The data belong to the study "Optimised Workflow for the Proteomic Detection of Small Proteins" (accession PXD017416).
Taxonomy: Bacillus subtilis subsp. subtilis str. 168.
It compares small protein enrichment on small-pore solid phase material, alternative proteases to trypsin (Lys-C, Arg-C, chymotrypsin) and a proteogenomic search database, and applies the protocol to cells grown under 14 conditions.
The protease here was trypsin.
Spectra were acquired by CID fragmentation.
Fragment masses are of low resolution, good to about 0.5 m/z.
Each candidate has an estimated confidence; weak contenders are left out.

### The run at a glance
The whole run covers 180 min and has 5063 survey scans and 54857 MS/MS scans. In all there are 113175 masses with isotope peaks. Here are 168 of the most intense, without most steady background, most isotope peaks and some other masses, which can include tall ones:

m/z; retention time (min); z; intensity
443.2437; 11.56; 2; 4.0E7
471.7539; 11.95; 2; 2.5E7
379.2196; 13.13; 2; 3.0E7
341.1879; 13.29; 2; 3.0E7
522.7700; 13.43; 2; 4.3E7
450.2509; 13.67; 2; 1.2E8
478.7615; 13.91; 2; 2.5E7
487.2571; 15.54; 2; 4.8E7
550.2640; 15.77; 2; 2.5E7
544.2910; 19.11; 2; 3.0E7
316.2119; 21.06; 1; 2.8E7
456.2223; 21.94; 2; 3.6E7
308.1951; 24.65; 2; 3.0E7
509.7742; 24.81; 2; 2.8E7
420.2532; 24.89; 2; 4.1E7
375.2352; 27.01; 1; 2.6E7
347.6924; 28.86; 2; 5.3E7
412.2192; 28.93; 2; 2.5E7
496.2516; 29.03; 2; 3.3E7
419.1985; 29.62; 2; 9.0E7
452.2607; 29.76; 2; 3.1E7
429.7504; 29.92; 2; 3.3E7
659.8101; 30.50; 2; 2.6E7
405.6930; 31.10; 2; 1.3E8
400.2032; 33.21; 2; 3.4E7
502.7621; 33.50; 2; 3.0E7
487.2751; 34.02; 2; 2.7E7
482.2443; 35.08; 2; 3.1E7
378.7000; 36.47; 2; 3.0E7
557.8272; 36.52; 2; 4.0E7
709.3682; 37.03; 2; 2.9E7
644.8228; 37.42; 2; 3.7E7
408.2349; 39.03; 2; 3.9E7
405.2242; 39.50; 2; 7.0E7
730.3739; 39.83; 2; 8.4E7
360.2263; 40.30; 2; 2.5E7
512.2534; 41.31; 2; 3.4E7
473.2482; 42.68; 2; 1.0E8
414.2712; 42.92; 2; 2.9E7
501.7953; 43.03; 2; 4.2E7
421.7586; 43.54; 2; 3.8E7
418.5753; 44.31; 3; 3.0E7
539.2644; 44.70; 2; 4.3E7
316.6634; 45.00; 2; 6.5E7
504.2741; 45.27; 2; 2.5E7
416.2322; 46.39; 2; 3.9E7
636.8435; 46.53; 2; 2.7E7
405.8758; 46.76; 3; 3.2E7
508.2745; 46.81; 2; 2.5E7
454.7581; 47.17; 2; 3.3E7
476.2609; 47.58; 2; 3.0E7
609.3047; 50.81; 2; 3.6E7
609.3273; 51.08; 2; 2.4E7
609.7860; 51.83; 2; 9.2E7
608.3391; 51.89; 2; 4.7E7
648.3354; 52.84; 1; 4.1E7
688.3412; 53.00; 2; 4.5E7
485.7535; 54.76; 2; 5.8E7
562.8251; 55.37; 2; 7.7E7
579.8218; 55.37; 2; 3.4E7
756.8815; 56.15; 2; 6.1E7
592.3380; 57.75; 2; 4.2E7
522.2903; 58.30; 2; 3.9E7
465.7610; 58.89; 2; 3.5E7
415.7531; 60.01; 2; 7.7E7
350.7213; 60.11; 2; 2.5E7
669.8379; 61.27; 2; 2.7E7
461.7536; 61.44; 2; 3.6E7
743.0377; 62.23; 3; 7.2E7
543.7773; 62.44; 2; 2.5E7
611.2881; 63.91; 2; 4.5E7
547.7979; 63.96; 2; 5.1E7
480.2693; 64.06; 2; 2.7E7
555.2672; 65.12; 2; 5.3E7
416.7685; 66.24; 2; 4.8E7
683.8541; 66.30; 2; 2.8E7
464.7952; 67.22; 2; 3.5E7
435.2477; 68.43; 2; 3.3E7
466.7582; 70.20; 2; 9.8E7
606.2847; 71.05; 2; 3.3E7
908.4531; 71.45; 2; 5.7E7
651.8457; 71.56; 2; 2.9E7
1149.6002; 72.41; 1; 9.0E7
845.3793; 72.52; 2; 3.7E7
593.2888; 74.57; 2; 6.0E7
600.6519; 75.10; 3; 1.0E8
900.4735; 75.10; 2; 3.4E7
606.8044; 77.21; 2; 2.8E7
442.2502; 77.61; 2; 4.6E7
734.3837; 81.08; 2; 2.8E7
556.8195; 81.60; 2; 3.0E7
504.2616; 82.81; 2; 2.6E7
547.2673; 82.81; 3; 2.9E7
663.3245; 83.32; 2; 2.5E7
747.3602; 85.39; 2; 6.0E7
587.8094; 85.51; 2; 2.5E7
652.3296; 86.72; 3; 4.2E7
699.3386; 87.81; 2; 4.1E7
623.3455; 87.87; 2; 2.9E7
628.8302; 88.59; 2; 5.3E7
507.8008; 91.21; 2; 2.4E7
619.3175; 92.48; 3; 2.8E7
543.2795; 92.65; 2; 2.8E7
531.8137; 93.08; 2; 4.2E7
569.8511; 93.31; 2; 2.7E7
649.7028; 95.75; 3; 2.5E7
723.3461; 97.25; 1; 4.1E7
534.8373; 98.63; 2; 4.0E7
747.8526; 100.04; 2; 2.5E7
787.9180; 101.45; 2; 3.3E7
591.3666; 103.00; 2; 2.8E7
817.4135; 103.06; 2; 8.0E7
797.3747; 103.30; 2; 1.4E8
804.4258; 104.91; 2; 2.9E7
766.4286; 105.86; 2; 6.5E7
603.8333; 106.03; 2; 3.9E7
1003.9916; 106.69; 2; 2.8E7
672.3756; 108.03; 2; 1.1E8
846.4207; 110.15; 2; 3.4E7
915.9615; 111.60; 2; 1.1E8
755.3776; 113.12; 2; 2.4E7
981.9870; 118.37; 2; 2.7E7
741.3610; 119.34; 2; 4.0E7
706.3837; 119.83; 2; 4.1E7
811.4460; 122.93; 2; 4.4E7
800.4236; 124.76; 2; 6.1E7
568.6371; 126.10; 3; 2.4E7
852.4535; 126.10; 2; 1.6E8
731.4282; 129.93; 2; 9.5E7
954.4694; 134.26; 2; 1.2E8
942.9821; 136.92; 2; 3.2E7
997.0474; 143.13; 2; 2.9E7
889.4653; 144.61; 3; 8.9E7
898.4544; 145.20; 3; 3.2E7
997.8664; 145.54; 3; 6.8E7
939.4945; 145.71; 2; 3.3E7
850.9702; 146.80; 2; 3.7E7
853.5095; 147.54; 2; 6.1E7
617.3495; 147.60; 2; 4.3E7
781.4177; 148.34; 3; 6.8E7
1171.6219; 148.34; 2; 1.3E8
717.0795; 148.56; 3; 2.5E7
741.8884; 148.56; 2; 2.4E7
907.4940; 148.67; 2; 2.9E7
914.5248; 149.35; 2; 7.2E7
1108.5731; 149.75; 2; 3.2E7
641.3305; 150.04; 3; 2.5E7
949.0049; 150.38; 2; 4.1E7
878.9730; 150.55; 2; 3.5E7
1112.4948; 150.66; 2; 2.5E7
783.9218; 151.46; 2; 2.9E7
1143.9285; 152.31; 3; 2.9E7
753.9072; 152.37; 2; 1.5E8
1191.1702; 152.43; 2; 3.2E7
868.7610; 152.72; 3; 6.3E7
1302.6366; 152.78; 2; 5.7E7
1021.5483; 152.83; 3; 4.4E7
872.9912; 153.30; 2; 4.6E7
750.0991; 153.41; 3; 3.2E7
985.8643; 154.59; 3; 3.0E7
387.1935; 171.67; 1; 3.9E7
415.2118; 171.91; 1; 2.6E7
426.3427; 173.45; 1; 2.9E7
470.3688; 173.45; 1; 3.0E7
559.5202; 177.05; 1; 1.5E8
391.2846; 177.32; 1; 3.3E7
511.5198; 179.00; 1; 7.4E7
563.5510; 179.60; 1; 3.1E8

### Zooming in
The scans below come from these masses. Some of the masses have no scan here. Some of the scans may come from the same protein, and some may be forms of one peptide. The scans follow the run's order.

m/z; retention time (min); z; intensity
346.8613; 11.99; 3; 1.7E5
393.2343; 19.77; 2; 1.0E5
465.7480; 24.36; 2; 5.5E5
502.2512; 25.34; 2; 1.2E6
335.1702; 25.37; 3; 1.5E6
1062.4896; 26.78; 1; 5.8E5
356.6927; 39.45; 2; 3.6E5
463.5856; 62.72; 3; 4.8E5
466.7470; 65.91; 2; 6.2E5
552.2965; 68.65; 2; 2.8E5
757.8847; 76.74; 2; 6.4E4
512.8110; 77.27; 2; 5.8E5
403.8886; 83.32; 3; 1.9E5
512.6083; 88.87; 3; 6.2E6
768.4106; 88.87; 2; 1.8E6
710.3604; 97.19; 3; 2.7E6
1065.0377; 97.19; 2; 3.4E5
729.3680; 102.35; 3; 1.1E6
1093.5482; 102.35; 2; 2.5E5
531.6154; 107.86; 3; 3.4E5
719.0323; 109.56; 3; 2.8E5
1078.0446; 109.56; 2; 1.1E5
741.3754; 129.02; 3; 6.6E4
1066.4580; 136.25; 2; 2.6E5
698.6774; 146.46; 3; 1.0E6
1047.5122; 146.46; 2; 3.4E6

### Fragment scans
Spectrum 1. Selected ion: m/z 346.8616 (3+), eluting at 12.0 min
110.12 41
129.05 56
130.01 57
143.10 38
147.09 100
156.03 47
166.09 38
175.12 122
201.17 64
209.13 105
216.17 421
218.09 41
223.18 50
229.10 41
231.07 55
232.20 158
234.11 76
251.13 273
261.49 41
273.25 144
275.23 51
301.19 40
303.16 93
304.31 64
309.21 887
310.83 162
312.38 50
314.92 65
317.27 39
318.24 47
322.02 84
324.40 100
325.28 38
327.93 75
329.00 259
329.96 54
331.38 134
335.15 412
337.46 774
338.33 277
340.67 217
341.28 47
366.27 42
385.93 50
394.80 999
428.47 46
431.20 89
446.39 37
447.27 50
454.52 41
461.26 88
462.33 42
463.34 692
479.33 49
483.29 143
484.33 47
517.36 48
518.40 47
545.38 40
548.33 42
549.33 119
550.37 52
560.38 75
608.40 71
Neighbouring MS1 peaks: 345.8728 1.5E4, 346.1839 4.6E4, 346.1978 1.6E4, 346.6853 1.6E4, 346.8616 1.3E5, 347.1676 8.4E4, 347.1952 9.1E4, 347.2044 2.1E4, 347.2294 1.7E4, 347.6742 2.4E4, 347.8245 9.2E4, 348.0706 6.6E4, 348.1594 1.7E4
Peaks accounted for:
110.12  immonium H
175.12  y1
216.17  y4++
251.13  b2
303.16  y2
309.21  y8+++
324.40  b6-H2O++
337.46  y6++
366.27  b3
394.80  y7++
431.20  y4
461.26  b4-H2O
463.34  y8++
479.33  b4
560.38  y5
608.40  b5
Peptide candidates:
  LHDLEGAKR: almost certain

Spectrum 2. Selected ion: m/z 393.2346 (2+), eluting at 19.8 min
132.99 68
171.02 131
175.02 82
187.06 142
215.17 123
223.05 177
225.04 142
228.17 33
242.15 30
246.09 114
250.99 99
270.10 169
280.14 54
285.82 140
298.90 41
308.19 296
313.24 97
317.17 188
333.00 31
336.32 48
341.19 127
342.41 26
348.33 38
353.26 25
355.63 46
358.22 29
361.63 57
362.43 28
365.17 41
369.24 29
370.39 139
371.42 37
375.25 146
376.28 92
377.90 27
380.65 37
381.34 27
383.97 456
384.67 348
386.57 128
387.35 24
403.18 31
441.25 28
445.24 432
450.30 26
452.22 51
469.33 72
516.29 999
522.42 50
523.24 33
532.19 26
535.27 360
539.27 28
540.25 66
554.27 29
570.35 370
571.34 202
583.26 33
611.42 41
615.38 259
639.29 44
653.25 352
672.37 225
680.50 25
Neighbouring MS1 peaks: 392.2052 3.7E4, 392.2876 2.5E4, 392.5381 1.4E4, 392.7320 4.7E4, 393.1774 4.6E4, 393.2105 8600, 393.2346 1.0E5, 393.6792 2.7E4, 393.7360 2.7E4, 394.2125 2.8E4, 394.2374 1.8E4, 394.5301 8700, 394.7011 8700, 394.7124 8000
Peaks accounted for:
171.02  b2
175.02  y1
223.05  y4++
228.17  y2-H2O
242.15  a3
246.09  y2
270.10  b3
308.19  y6++
313.24  a4
317.17  y3
341.19  b4
383.97  precursor-H2O++
441.25  a5
445.24  y4
452.22  b5-NH3
469.33  b5
516.29  y5
540.25  b6
611.42  b7
615.38  y6
672.37  y7
Peptide candidates:
  LGVAQAAR: almost certain

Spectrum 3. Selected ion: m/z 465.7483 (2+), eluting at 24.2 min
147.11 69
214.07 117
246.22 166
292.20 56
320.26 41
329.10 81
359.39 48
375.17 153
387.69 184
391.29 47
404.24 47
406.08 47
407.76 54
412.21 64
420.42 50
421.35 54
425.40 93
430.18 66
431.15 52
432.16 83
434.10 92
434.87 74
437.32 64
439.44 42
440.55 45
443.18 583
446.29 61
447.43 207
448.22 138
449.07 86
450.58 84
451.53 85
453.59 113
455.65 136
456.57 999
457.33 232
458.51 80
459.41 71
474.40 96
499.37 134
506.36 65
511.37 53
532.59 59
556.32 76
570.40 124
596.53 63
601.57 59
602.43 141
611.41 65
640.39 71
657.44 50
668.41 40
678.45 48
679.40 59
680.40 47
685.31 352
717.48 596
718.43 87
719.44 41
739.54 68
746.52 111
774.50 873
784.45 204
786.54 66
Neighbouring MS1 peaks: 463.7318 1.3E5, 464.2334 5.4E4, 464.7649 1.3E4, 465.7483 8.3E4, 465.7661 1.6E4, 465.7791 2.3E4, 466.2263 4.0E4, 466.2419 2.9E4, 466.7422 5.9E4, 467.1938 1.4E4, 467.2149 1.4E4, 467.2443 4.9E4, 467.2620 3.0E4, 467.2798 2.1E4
Peaks accounted for: none
Peptide candidates: unassigned

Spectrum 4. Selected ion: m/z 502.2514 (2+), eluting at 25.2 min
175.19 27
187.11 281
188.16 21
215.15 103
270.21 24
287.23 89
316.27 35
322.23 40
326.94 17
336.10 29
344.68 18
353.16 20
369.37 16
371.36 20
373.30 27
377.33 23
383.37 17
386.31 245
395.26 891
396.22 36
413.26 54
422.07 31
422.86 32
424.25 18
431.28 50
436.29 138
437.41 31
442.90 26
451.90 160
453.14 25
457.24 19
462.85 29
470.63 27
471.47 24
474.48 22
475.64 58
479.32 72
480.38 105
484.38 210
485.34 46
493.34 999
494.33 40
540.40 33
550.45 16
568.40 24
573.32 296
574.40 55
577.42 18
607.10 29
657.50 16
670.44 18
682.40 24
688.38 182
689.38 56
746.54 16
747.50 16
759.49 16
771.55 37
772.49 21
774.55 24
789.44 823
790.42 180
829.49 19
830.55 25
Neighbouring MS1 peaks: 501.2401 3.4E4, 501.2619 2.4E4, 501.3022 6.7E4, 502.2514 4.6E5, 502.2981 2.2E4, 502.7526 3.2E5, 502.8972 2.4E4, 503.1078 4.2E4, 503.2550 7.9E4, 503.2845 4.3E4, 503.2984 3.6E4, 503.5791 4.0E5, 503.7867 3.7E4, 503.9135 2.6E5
Peaks accounted for:
175.19  y1
187.11  a2
215.15  b2
287.23  y4++
316.27  b3
322.23  y2
386.31  y6-H2O++
395.26  y6++
413.26  b4-H2O
431.28  b4
436.29  y3
437.41  y3 iso1
451.90  y7++
493.34  precursor-H2O++
568.40  b5
573.32  y4
574.40  y4 iso1
682.40  b6
688.38  y5
689.38  y5 iso1
789.44  y6
790.42  y6 iso1
Peptide candidates:
  TLTDHNFR: almost certain

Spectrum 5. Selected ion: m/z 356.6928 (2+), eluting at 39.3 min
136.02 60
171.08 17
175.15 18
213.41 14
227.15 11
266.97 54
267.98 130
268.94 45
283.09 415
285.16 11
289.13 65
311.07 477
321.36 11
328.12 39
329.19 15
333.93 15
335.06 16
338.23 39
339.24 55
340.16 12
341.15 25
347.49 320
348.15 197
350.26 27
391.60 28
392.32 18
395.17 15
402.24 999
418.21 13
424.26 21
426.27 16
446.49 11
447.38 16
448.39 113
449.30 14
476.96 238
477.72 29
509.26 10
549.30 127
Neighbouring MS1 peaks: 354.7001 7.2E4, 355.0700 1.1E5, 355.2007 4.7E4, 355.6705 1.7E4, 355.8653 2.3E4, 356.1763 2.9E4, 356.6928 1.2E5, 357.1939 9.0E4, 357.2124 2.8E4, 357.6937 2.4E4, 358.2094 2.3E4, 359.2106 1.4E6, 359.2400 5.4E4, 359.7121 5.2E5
Peaks accounted for: none
Peptide candidates: not identified

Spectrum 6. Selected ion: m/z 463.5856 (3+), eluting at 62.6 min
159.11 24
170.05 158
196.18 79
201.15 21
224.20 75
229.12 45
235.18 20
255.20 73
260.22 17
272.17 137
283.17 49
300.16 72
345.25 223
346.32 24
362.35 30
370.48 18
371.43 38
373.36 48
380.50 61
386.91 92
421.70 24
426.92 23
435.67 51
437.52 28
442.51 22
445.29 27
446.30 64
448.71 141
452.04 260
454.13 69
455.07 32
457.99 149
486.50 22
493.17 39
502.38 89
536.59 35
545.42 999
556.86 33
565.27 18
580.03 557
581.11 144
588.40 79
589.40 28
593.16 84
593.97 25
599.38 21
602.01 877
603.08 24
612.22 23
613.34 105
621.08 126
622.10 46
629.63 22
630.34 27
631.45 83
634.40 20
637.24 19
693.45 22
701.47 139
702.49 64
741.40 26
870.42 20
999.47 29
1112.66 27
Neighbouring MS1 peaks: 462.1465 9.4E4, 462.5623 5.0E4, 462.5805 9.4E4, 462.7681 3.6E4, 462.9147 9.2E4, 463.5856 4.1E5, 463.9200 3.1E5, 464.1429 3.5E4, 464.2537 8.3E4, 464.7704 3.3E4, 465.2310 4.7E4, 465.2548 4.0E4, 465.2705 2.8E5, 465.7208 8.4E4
Peaks accounted for:
260.22  y2
272.17  a2
300.16  b2
373.36  y3
380.50  y6++
457.99  precursor-H2O+++
502.38  y4
545.42  y9++
593.16  y10-H2O++ or y10-NH3++
602.01  y10++
630.34  b5
631.45  y5
Peptide candidates:
  WLSQDKEELLK: almost certain

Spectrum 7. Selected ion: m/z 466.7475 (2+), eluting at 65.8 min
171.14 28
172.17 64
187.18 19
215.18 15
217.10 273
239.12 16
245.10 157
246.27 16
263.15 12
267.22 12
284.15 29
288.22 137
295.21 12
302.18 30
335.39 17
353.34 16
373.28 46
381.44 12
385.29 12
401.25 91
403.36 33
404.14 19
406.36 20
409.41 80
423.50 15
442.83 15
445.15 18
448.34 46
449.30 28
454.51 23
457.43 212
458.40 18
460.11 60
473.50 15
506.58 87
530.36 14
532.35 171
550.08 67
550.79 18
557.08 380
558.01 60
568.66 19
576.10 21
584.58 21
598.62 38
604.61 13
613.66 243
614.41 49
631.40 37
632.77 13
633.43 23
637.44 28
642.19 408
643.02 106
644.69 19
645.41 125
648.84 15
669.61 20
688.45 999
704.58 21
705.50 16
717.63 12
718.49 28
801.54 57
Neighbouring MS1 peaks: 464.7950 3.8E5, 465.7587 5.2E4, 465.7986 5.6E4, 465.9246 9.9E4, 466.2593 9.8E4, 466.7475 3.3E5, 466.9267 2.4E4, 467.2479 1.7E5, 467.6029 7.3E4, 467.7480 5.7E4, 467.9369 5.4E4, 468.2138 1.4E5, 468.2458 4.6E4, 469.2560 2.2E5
Peaks accounted for:
217.10  a2
245.10  b2
284.15  b3-H2O
288.22  y2
302.18  b3
373.28  a4
401.25  b4
403.36  y3
532.35  y4
631.40  y5
645.41  b6
688.45  y6
801.54  y7
Peptide candidates:
  MIGVEDIR: almost certain

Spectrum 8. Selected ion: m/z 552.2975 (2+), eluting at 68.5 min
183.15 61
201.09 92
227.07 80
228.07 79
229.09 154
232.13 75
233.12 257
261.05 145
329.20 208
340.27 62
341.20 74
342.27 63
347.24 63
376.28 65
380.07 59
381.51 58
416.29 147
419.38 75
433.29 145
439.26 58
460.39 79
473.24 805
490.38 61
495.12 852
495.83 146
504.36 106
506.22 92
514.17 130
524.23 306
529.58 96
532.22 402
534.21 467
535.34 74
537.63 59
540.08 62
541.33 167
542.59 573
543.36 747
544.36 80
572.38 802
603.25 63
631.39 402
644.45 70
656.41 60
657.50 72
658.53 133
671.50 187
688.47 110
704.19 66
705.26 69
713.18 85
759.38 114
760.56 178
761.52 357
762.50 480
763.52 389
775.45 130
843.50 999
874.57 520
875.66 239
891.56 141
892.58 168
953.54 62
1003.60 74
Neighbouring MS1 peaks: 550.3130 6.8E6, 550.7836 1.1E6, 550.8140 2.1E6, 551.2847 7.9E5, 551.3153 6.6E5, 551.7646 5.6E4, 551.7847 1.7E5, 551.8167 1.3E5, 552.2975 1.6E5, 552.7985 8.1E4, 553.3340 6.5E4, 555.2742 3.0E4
Peaks accounted for: none
Peptide candidates: not identified

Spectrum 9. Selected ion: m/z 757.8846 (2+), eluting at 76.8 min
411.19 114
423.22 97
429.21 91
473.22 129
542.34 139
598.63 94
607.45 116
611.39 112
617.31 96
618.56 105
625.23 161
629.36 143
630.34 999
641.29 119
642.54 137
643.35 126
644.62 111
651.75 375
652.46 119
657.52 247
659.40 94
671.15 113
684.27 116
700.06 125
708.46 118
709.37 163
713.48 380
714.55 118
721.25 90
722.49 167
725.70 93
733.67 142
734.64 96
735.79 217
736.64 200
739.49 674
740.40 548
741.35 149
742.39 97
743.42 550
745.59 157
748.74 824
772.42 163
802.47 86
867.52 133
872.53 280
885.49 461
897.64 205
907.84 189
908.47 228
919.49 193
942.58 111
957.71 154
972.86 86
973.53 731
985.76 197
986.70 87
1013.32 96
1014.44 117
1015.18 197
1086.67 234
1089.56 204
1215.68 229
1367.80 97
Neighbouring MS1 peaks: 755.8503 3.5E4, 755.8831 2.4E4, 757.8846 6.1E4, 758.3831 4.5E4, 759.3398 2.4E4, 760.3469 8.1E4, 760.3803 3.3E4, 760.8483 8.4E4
Peaks accounted for:
411.19  b4-H2O
429.21  b4
542.34  b5
630.34  y6
643.35  b6
743.42  y7
748.74  precursor-H2O++
772.42  b7
867.52  b8-H2O
872.53  y8
885.49  b8
973.53  y9
1086.67  y10
1215.68  y11
Peptide candidates:
  EAVEITEIPAAN(+0.98)EK: highly likely

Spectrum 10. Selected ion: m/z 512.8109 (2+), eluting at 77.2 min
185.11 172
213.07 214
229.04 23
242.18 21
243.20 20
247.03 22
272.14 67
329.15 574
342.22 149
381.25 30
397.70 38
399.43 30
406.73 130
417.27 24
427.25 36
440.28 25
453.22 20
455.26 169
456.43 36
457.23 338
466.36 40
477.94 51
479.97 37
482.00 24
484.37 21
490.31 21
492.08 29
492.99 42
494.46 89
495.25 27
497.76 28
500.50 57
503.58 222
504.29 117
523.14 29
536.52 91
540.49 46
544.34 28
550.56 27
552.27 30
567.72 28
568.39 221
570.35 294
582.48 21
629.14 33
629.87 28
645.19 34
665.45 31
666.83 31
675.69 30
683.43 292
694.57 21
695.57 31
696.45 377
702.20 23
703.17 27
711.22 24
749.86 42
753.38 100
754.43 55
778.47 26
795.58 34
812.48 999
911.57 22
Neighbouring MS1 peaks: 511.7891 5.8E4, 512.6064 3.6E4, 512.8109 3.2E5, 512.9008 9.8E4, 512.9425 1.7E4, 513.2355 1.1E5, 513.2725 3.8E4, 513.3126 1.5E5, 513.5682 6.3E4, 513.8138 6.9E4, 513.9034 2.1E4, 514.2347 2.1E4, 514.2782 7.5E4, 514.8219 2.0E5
Peaks accounted for:
185.11  a2
213.07  b2
272.14  y2
329.15  y3
342.22  b3
406.73  y7++
427.25  a4
440.28  y4-NH3
455.26  b4
457.23  y4
503.58  precursor-H2O++
552.27  y5-H2O
568.39  b5
570.35  y5
665.45  y6-H2O
683.43  y6
696.45  b6
753.38  b7
754.43  b7 iso1
812.48  y7
911.57  y8
Peptide candidates:
  LVELLQGPR: almost certain

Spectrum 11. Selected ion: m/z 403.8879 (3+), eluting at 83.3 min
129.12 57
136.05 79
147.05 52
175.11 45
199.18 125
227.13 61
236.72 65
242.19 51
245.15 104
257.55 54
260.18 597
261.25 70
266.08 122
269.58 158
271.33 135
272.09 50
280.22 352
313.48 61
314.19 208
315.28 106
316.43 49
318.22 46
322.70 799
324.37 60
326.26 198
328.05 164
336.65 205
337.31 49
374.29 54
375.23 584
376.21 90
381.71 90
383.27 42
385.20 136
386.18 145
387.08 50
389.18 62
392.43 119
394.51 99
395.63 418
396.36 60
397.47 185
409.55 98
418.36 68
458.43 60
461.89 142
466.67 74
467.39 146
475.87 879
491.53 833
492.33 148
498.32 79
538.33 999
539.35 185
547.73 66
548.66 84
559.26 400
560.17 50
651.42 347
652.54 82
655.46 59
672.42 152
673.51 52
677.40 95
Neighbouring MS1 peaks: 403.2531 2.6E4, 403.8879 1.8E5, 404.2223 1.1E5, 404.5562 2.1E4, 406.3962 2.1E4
Peaks accounted for:
136.05  immonium Y
175.11  y1
245.15  y2-NH3
271.33  b5-H2O++
280.22  b5++
326.26  y5++
336.65  b6++
375.23  y3
376.21  y3 iso1
418.36  b7++
538.33  y4
539.35  y4 iso1
559.26  b5
560.17  b5 iso1
651.42  y5
652.54  y5 iso1
672.42  b6
673.51  b6 iso1
Peptide candidates:
  QGHHVIYLSR: less likely
  QGHHVYILSR: less likely

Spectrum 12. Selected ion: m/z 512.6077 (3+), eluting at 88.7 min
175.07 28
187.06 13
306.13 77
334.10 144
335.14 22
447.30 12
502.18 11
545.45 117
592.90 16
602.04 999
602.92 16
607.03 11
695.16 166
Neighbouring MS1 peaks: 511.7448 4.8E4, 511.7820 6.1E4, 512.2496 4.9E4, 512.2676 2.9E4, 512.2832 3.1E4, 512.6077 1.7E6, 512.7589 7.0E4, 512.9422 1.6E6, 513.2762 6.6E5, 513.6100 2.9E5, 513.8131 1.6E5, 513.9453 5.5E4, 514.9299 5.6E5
Peaks accounted for:
306.13  a2
334.10  b2
545.45  y9++
602.04  y10++
695.16  y11++ or b11++
Peptide candidates:
  FWLSQDKEELLK: highly likely

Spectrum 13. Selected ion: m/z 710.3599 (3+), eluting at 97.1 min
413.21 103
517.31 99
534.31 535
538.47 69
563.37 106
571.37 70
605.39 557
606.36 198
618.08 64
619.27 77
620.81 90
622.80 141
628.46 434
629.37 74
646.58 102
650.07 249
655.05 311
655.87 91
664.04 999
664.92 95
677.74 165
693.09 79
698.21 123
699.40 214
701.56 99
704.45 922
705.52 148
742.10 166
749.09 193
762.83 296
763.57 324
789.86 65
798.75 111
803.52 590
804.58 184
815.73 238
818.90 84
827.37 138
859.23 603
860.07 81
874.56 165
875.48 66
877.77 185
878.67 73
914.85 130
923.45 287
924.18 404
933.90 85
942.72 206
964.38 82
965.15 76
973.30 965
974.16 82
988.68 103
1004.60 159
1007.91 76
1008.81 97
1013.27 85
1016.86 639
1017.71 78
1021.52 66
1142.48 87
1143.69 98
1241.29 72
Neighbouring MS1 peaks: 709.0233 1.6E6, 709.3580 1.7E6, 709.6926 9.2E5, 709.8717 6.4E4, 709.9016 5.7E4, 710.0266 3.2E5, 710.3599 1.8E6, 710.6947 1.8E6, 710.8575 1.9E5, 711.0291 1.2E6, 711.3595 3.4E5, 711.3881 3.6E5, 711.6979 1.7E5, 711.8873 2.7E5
Peaks accounted for:
413.21  b4
517.31  y4-NH3
534.31  y4
563.37  y10++
571.37  b10++
605.39  y5
606.36  y5 iso1
620.81  y11++
628.46  b11++
655.05  b12-H2O++
664.04  b12++
704.45  y6
705.52  y6 iso1
742.10  y13++
762.83  b14++
798.75  b15++
803.52  y7
804.58  y7 iso1
815.73  y14++
859.23  y15++
874.56  y8
875.48  y8 iso1
923.45  y16++
973.30  y17++
988.68  y9
1004.60  b9
1016.86  y18++
Peptide candidates:
  PSVESFELDHNAVVAPYVR: almost certain

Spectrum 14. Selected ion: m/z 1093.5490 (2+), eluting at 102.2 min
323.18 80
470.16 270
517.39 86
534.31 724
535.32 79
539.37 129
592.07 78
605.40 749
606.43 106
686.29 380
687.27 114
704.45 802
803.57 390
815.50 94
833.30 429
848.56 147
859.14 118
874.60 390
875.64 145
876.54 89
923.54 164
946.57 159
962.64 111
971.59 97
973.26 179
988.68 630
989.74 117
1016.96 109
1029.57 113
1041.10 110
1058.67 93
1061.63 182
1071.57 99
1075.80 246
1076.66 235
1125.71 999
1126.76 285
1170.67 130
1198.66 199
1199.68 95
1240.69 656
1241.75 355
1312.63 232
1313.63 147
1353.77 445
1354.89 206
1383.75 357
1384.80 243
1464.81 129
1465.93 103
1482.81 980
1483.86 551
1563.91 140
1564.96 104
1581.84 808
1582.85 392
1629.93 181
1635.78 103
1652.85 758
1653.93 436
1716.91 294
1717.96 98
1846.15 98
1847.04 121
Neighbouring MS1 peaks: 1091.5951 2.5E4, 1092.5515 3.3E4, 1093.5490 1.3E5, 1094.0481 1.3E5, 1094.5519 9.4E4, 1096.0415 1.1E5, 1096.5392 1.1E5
Compared with scan 13, the neutral mass is about 57.03 Da heavier. The peaks in common include that scan's y5, y6, y7, y8, y9, y15++, y16++ and y17++. Moved by the same mass: scan 13's b4 to 470.16, b9 to 1061.63.
Peaks accounted for:
323.18  b3-H2O
470.16  b4
517.39  y4-NH3
534.31  y4
535.32  y4 iso1
539.37  b5-H2O
605.40  y5
606.43  y5 iso1
686.29  b6-H2O
687.27  b6-H2O iso1
704.45  y6
803.57  y7
815.50  b7-H2O or y14++
833.30  b7
859.14  y15++
874.60  y8
875.64  y8 iso1
923.54  y16++
946.57  b8
971.59  y9-NH3
973.26  y17++
988.68  y9
989.74  y9 iso1
1061.63  b9
1125.71  y10
1126.76  y10 iso1
1198.66  b10
1199.68  b10 iso1
1240.69  y11
1241.75  y11 iso1
1312.63  b11
1313.63  b11 iso1
1353.77  y12
1354.89  y12 iso1
1383.75  b12
1384.80  b12 iso1
1464.81  y13-H2O or b13-H2O
1482.81  y13
1483.86  y13 iso1
1581.84  b14
1582.85  b14 iso1
1629.93  y14
1635.78  b15-NH3
1652.85  b15
1653.93  b15 iso1
1716.91  y15
1717.96  y15 iso1
1846.15  y16
1847.04  y16 iso1
Peptide candidates:
  (+57.02)-PSVESFELDHNAVVAPYVR: highly likely

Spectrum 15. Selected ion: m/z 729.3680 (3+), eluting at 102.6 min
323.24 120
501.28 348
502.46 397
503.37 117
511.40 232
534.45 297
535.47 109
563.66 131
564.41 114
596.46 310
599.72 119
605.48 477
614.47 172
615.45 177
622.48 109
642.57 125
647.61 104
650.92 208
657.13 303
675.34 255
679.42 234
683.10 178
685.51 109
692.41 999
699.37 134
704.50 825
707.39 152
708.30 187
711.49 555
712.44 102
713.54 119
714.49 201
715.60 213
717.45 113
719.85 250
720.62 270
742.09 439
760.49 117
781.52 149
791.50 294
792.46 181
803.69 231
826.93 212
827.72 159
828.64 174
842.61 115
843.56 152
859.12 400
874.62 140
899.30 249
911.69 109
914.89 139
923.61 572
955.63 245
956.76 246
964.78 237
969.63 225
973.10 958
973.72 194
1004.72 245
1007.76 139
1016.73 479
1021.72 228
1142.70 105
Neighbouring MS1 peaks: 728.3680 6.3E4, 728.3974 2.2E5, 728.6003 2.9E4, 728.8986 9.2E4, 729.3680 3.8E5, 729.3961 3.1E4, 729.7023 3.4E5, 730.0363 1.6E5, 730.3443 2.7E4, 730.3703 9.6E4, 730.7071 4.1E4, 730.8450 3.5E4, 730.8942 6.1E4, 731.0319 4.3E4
The same neutral mass as scan 14, at another charge and at about the same time. The peaks in common include that scan's y4, y5, y7, y8, y15++, y16++ and y17++.
Peaks accounted for:
323.24  b3-H2O
534.45  y4
535.47  y4 iso1
563.66  y10++
605.48  y5
657.13  b11++
692.41  b12++
704.50  y6 or b6
742.09  y13++ or b13++
791.50  b14++
803.69  y7
826.93  b15++
859.12  y15++
874.62  y8
923.61  y16++
973.10  y17++
1016.73  y18++
Peptide candidates:
  (+57.02)-PSVESFELDHNAVVAPYVR: about even

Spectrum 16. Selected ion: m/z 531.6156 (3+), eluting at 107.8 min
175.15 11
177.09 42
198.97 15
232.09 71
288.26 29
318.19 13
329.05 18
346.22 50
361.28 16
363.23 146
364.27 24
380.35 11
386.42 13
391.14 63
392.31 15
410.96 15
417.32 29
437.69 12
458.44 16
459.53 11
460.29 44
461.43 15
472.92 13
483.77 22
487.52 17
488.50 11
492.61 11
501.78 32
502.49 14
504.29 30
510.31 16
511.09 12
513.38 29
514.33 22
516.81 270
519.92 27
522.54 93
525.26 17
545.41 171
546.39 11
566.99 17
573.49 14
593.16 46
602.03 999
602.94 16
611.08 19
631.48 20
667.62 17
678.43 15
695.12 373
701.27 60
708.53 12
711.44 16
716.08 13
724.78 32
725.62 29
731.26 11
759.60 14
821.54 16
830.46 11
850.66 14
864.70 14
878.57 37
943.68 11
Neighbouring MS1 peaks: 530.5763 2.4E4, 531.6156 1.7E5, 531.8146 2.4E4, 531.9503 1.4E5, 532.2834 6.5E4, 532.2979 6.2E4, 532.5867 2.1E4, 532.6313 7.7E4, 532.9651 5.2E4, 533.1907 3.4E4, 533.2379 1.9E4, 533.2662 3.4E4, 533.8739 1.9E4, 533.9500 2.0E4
Relative to scan 12, this peptide measures about 57.02 Da heavier. Recurring here: that scan's y9++ and y10++. Shifted by that mass: scan 12's b2 to 391.14.
Peaks accounted for:
177.09  a1
363.23  a2
391.14  b2
392.31  b2 iso1
501.78  y8++
504.29  b3
545.41  y9++
602.03  y10++
695.12  y11++
701.27  b5-H2O
Peptide candidates:
  (+57.02)-FWLSQDKEELLK: highly likely

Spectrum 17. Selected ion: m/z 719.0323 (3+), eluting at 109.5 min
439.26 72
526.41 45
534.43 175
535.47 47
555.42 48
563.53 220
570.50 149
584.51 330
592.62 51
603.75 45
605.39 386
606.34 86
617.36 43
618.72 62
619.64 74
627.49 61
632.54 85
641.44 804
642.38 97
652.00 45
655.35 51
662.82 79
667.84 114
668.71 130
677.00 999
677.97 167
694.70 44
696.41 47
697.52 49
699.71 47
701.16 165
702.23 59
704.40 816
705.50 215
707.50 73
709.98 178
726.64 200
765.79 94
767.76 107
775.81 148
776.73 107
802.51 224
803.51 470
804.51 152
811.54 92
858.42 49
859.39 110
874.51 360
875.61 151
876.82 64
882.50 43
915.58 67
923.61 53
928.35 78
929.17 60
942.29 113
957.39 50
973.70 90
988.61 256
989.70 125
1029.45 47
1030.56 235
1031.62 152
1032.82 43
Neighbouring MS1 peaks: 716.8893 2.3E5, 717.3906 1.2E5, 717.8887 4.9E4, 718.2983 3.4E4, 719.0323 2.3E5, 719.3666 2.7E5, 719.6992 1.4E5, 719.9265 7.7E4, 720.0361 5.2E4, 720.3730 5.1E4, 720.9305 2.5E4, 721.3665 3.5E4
Compared with scan 13, the neutral mass is about 26.02 Da heavier. Recurring here: scan 13's y4, y5, y6, y7, y8, y9, y10++ and y16++. Shifted by that mass, divided by the ion's charge: scan 13's b4 to 439.26, b9 to 1030.56, b10++ to 584.51, b11++ to 641.44, b12++ to 677.00.
Peaks accounted for:
439.26  b4
526.41  b5
534.43  y4
535.47  y4 iso1
563.53  y10++
584.51  b10++
605.39  y5
606.34  y5 iso1
632.54  b11-H2O++
641.44  b11++
655.35  b6-H2O
667.84  b12-H2O++
677.00  b12++
704.40  y6
705.50  y6 iso1
726.64  b13++
775.81  b14++
802.51  b15-H2O++ or b7
803.51  y7
804.51  y7 iso1
811.54  b15++
874.51  y8
875.61  y8 iso1
915.58  b8
923.61  y16++
988.61  y9
989.70  y9 iso1
1030.56  b9
1031.62  b9 iso1
Peptide candidates:
  (+26.02)-PSVESFELDHNAVVAPYVR: more likely than not

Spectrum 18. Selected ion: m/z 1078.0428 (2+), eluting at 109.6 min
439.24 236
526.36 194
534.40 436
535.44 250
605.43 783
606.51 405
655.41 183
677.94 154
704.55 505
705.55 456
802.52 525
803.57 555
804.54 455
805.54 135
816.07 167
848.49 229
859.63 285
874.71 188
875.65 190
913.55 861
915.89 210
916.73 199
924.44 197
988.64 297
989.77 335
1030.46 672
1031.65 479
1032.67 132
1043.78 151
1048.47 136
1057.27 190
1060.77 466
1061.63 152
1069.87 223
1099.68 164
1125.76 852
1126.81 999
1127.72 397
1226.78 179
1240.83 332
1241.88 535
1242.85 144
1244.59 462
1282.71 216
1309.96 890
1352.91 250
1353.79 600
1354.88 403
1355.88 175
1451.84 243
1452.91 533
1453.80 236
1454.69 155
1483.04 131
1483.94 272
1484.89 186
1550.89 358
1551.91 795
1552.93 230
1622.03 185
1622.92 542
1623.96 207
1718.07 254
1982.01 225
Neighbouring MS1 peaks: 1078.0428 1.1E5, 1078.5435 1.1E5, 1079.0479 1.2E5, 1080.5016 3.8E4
Compared with scan 13, the neutral mass is about 26.01 Da heavier. Recurring here: scan 13's y4, y5, y6, y7, y8 and y9. Moved by the same mass: scan 13's b4 to 439.24, b9 to 1030.46.
Peaks accounted for:
439.24  b4
526.36  b5
534.40  y4
605.43  y5
606.51  y5 iso1
655.41  b6-H2O
704.55  y6
802.52  b7
803.57  y7
874.71  y8
988.64  y9
1030.46  b9
1031.65  b9 iso1
1125.76  y10
1240.83  y11
1352.91  b12
1353.79  y12
1354.88  y12 iso1
1451.84  b13
1483.04  y13
1550.89  b14
1622.03  b15
Peptide candidates:
  (+26.02)-PSVESFELDHNAVVAPYVR: highly likely

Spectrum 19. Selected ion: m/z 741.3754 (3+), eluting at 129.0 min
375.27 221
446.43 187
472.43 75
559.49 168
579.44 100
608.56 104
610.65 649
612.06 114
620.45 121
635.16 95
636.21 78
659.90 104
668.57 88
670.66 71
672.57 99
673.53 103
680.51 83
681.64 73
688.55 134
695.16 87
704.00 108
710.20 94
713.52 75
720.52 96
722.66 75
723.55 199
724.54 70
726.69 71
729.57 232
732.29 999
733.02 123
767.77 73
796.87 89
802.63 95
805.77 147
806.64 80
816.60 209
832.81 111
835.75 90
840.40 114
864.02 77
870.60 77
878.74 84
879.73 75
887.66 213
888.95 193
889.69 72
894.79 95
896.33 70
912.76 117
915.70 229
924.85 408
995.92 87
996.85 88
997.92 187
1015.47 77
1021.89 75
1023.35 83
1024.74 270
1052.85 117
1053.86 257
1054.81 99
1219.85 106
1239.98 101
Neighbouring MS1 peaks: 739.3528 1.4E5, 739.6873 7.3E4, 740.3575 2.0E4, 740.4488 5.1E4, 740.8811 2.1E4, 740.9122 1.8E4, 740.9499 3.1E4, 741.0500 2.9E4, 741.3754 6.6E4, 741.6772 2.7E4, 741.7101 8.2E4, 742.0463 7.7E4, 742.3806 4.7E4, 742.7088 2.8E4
Peaks accounted for:
375.27  y3
446.43  y4
559.49  y5
579.44  b5
612.06  b11++
668.57  b12++
670.66  y6-H2O
688.55  y6
695.16  b13-H2O++
704.00  b13++
816.60  y7
832.81  b15++
870.60  y8-NH3
887.66  y8
888.95  b16++
915.70  b17-H2O++
924.85  b17++
1024.74  b19++
Peptide candidates:
  KESFSPSEMQAIAQELASLR: almost certain

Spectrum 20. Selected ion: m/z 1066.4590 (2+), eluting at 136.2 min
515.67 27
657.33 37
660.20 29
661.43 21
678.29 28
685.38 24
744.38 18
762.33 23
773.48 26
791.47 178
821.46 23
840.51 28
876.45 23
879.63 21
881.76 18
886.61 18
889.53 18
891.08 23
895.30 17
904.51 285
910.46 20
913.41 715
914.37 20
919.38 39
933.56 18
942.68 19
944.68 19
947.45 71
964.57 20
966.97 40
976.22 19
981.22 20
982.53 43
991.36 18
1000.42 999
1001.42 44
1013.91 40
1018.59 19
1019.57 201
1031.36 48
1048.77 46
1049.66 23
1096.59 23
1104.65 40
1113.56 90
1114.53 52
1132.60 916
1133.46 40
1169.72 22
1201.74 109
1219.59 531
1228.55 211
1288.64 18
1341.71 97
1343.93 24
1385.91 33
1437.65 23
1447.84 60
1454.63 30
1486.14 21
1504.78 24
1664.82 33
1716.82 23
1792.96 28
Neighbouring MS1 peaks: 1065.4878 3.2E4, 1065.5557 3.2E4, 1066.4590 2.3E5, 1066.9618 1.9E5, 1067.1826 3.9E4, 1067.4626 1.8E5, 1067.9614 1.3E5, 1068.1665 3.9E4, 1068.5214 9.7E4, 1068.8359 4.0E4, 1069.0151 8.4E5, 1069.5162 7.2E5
Peaks accounted for:
660.20  b5-H2O
678.29  b5
685.38  y6
773.48  b6-H2O
791.47  b6
876.45  a7
904.51  b7
913.41  y8
914.37  y8 iso1
982.53  y9-H2O
1000.42  y9
1019.57  b8
1096.59  y10-NH3
1104.65  a9
1113.56  y10
1132.60  b9
1133.46  b9 iso1
1201.74  b10-H2O
1219.59  b10
1228.55  y11
1341.71  y12
1437.65  y13-NH3
1447.84  b12
1454.63  y13
1504.78  b13
1664.82  b14
1716.82  y15
1792.96  b15
Peptide candidates:
  YDHFDIIDISPMGC(+57.02)QTGY: almost certain

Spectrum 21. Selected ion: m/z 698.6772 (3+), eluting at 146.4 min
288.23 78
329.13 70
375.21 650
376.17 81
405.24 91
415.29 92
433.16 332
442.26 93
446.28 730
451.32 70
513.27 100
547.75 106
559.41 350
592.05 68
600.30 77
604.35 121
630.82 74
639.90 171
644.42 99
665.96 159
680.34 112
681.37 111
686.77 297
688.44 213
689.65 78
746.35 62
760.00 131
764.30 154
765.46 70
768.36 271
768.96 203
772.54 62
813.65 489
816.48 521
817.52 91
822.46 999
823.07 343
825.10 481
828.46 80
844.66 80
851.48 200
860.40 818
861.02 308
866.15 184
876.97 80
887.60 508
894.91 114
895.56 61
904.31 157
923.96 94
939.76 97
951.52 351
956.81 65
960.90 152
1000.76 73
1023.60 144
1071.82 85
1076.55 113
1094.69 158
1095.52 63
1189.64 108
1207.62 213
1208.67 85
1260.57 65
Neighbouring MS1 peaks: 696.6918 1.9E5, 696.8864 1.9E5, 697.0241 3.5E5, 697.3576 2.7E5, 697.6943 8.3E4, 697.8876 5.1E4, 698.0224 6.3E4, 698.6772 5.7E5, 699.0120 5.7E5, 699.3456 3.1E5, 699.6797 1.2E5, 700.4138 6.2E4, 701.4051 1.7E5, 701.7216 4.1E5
Compared with scan 19, this peptide measures about 128.09 Da lighter. Shared peaks include that scan's y3, y4, y5, y6, y7 and y8. Moved by the same mass, divided by the ion's charge: that scan's b5 to 451.32 (b4 here), b11++ to 547.75 (b10++ here), b12++ to 604.35 (b11++ here), b13++ to 639.90 (b12++ here), b15++ to 768.36 (b14++ here).
Peaks accounted for:
288.23  y2
375.21  y3
376.17  y3 iso1
433.16  b4-H2O
446.28  y4
451.32  b4
547.75  b10++
559.41  y5
600.30  y11++
604.35  b11++
630.82  b12-H2O++
639.90  b12++
665.96  y12++
688.44  y6
746.35  b7-H2O
764.30  b7
765.46  b7 iso1
768.36  b14++
813.65  y15-H2O++
816.48  y7
817.52  y7 iso1
822.46  y15++
825.10  b15++
851.48  b16-H2O++
860.40  b16++
866.15  y16++
887.60  y8
894.91  b17-H2O++
904.31  b17++
939.76  y17++
951.52  b18-H2O++
960.90  b18++
1000.76  y9
1207.62  b11
1208.67  b11 iso1
1260.57  b12-H2O
Peptide candidates:
  ESFSPSEMQAIAQELASLR: almost certain

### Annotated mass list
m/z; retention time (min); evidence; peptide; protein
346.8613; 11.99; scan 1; LHDLEGAKR; luxS
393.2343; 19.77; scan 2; LGVAQAAR; ydbM
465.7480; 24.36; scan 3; no label; -
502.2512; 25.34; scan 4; TLTDHNFR; darA
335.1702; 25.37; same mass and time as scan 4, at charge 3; TLTDHNFR; darA
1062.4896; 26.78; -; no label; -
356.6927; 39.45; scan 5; no label; -
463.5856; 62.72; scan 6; WLSQDKEELLK; luxS
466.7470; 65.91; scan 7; MIGVEDIR; darA
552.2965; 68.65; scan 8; no label; -
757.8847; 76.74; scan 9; EAVEITEIPAAN(+0.98)EK; luxS
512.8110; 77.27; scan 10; LVELLQGPR; ydbM
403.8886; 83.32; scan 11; QGHHVIYLSR (only a guess); -
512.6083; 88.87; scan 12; FWLSQDKEELLK; luxS
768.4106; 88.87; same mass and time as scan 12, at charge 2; FWLSQDKEELLK; luxS
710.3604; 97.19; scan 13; PSVESFELDHNAVVAPYVR; luxS
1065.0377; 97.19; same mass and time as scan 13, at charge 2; PSVESFELDHNAVVAPYVR; luxS
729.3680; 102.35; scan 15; (+57.02)-PSVESFELDHNAVVAPYVR (uncertain); luxS, if the peptide is right
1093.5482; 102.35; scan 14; (+57.02)-PSVESFELDHNAVVAPYVR; luxS
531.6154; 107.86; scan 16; (+57.02)-FWLSQDKEELLK; luxS
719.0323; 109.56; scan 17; (+26.02)-PSVESFELDHNAVVAPYVR (uncertain); luxS, if the peptide is right
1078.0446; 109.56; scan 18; (+26.02)-PSVESFELDHNAVVAPYVR; luxS
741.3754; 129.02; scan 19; KESFSPSEMQAIAQELASLR; yfkK
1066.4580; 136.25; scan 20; YDHFDIIDISPMGC(+57.02)QTGY; luxS
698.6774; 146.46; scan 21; ESFSPSEMQAIAQELASLR; yfkK
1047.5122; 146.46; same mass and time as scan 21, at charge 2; ESFSPSEMQAIAQELASLR; yfkK

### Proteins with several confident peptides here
- Scans 1, 6, 9, 12, 13, 14, 16, 18 and 20: 6 peptides of S-ribosylhomocysteine lyase (luxS, O34667). These scans cover residues 2-20, 71-88, 111-124, 131-139 and 143-154 of its 157 residues. Scans 15 and 17 may belong here too.
- Scans 2 and 10: 2 peptides of Putative acyl-CoA dehydrogenase YdbM (ydbM, P96608). These scans cover residues 223-231 and 247-254 of its 381 residues.
- Scans 4 and 7: 2 peptides of Cyclic di-AMP receptor A (darA, P37538). These scans cover residues 19-26 and 45-52 of its 109 residues.
- Scans 19 and 21: 2 peptides of UPF0435 protein YfkK (yfkK, O35019). These scans cover residues 51-70 of its 71 residues.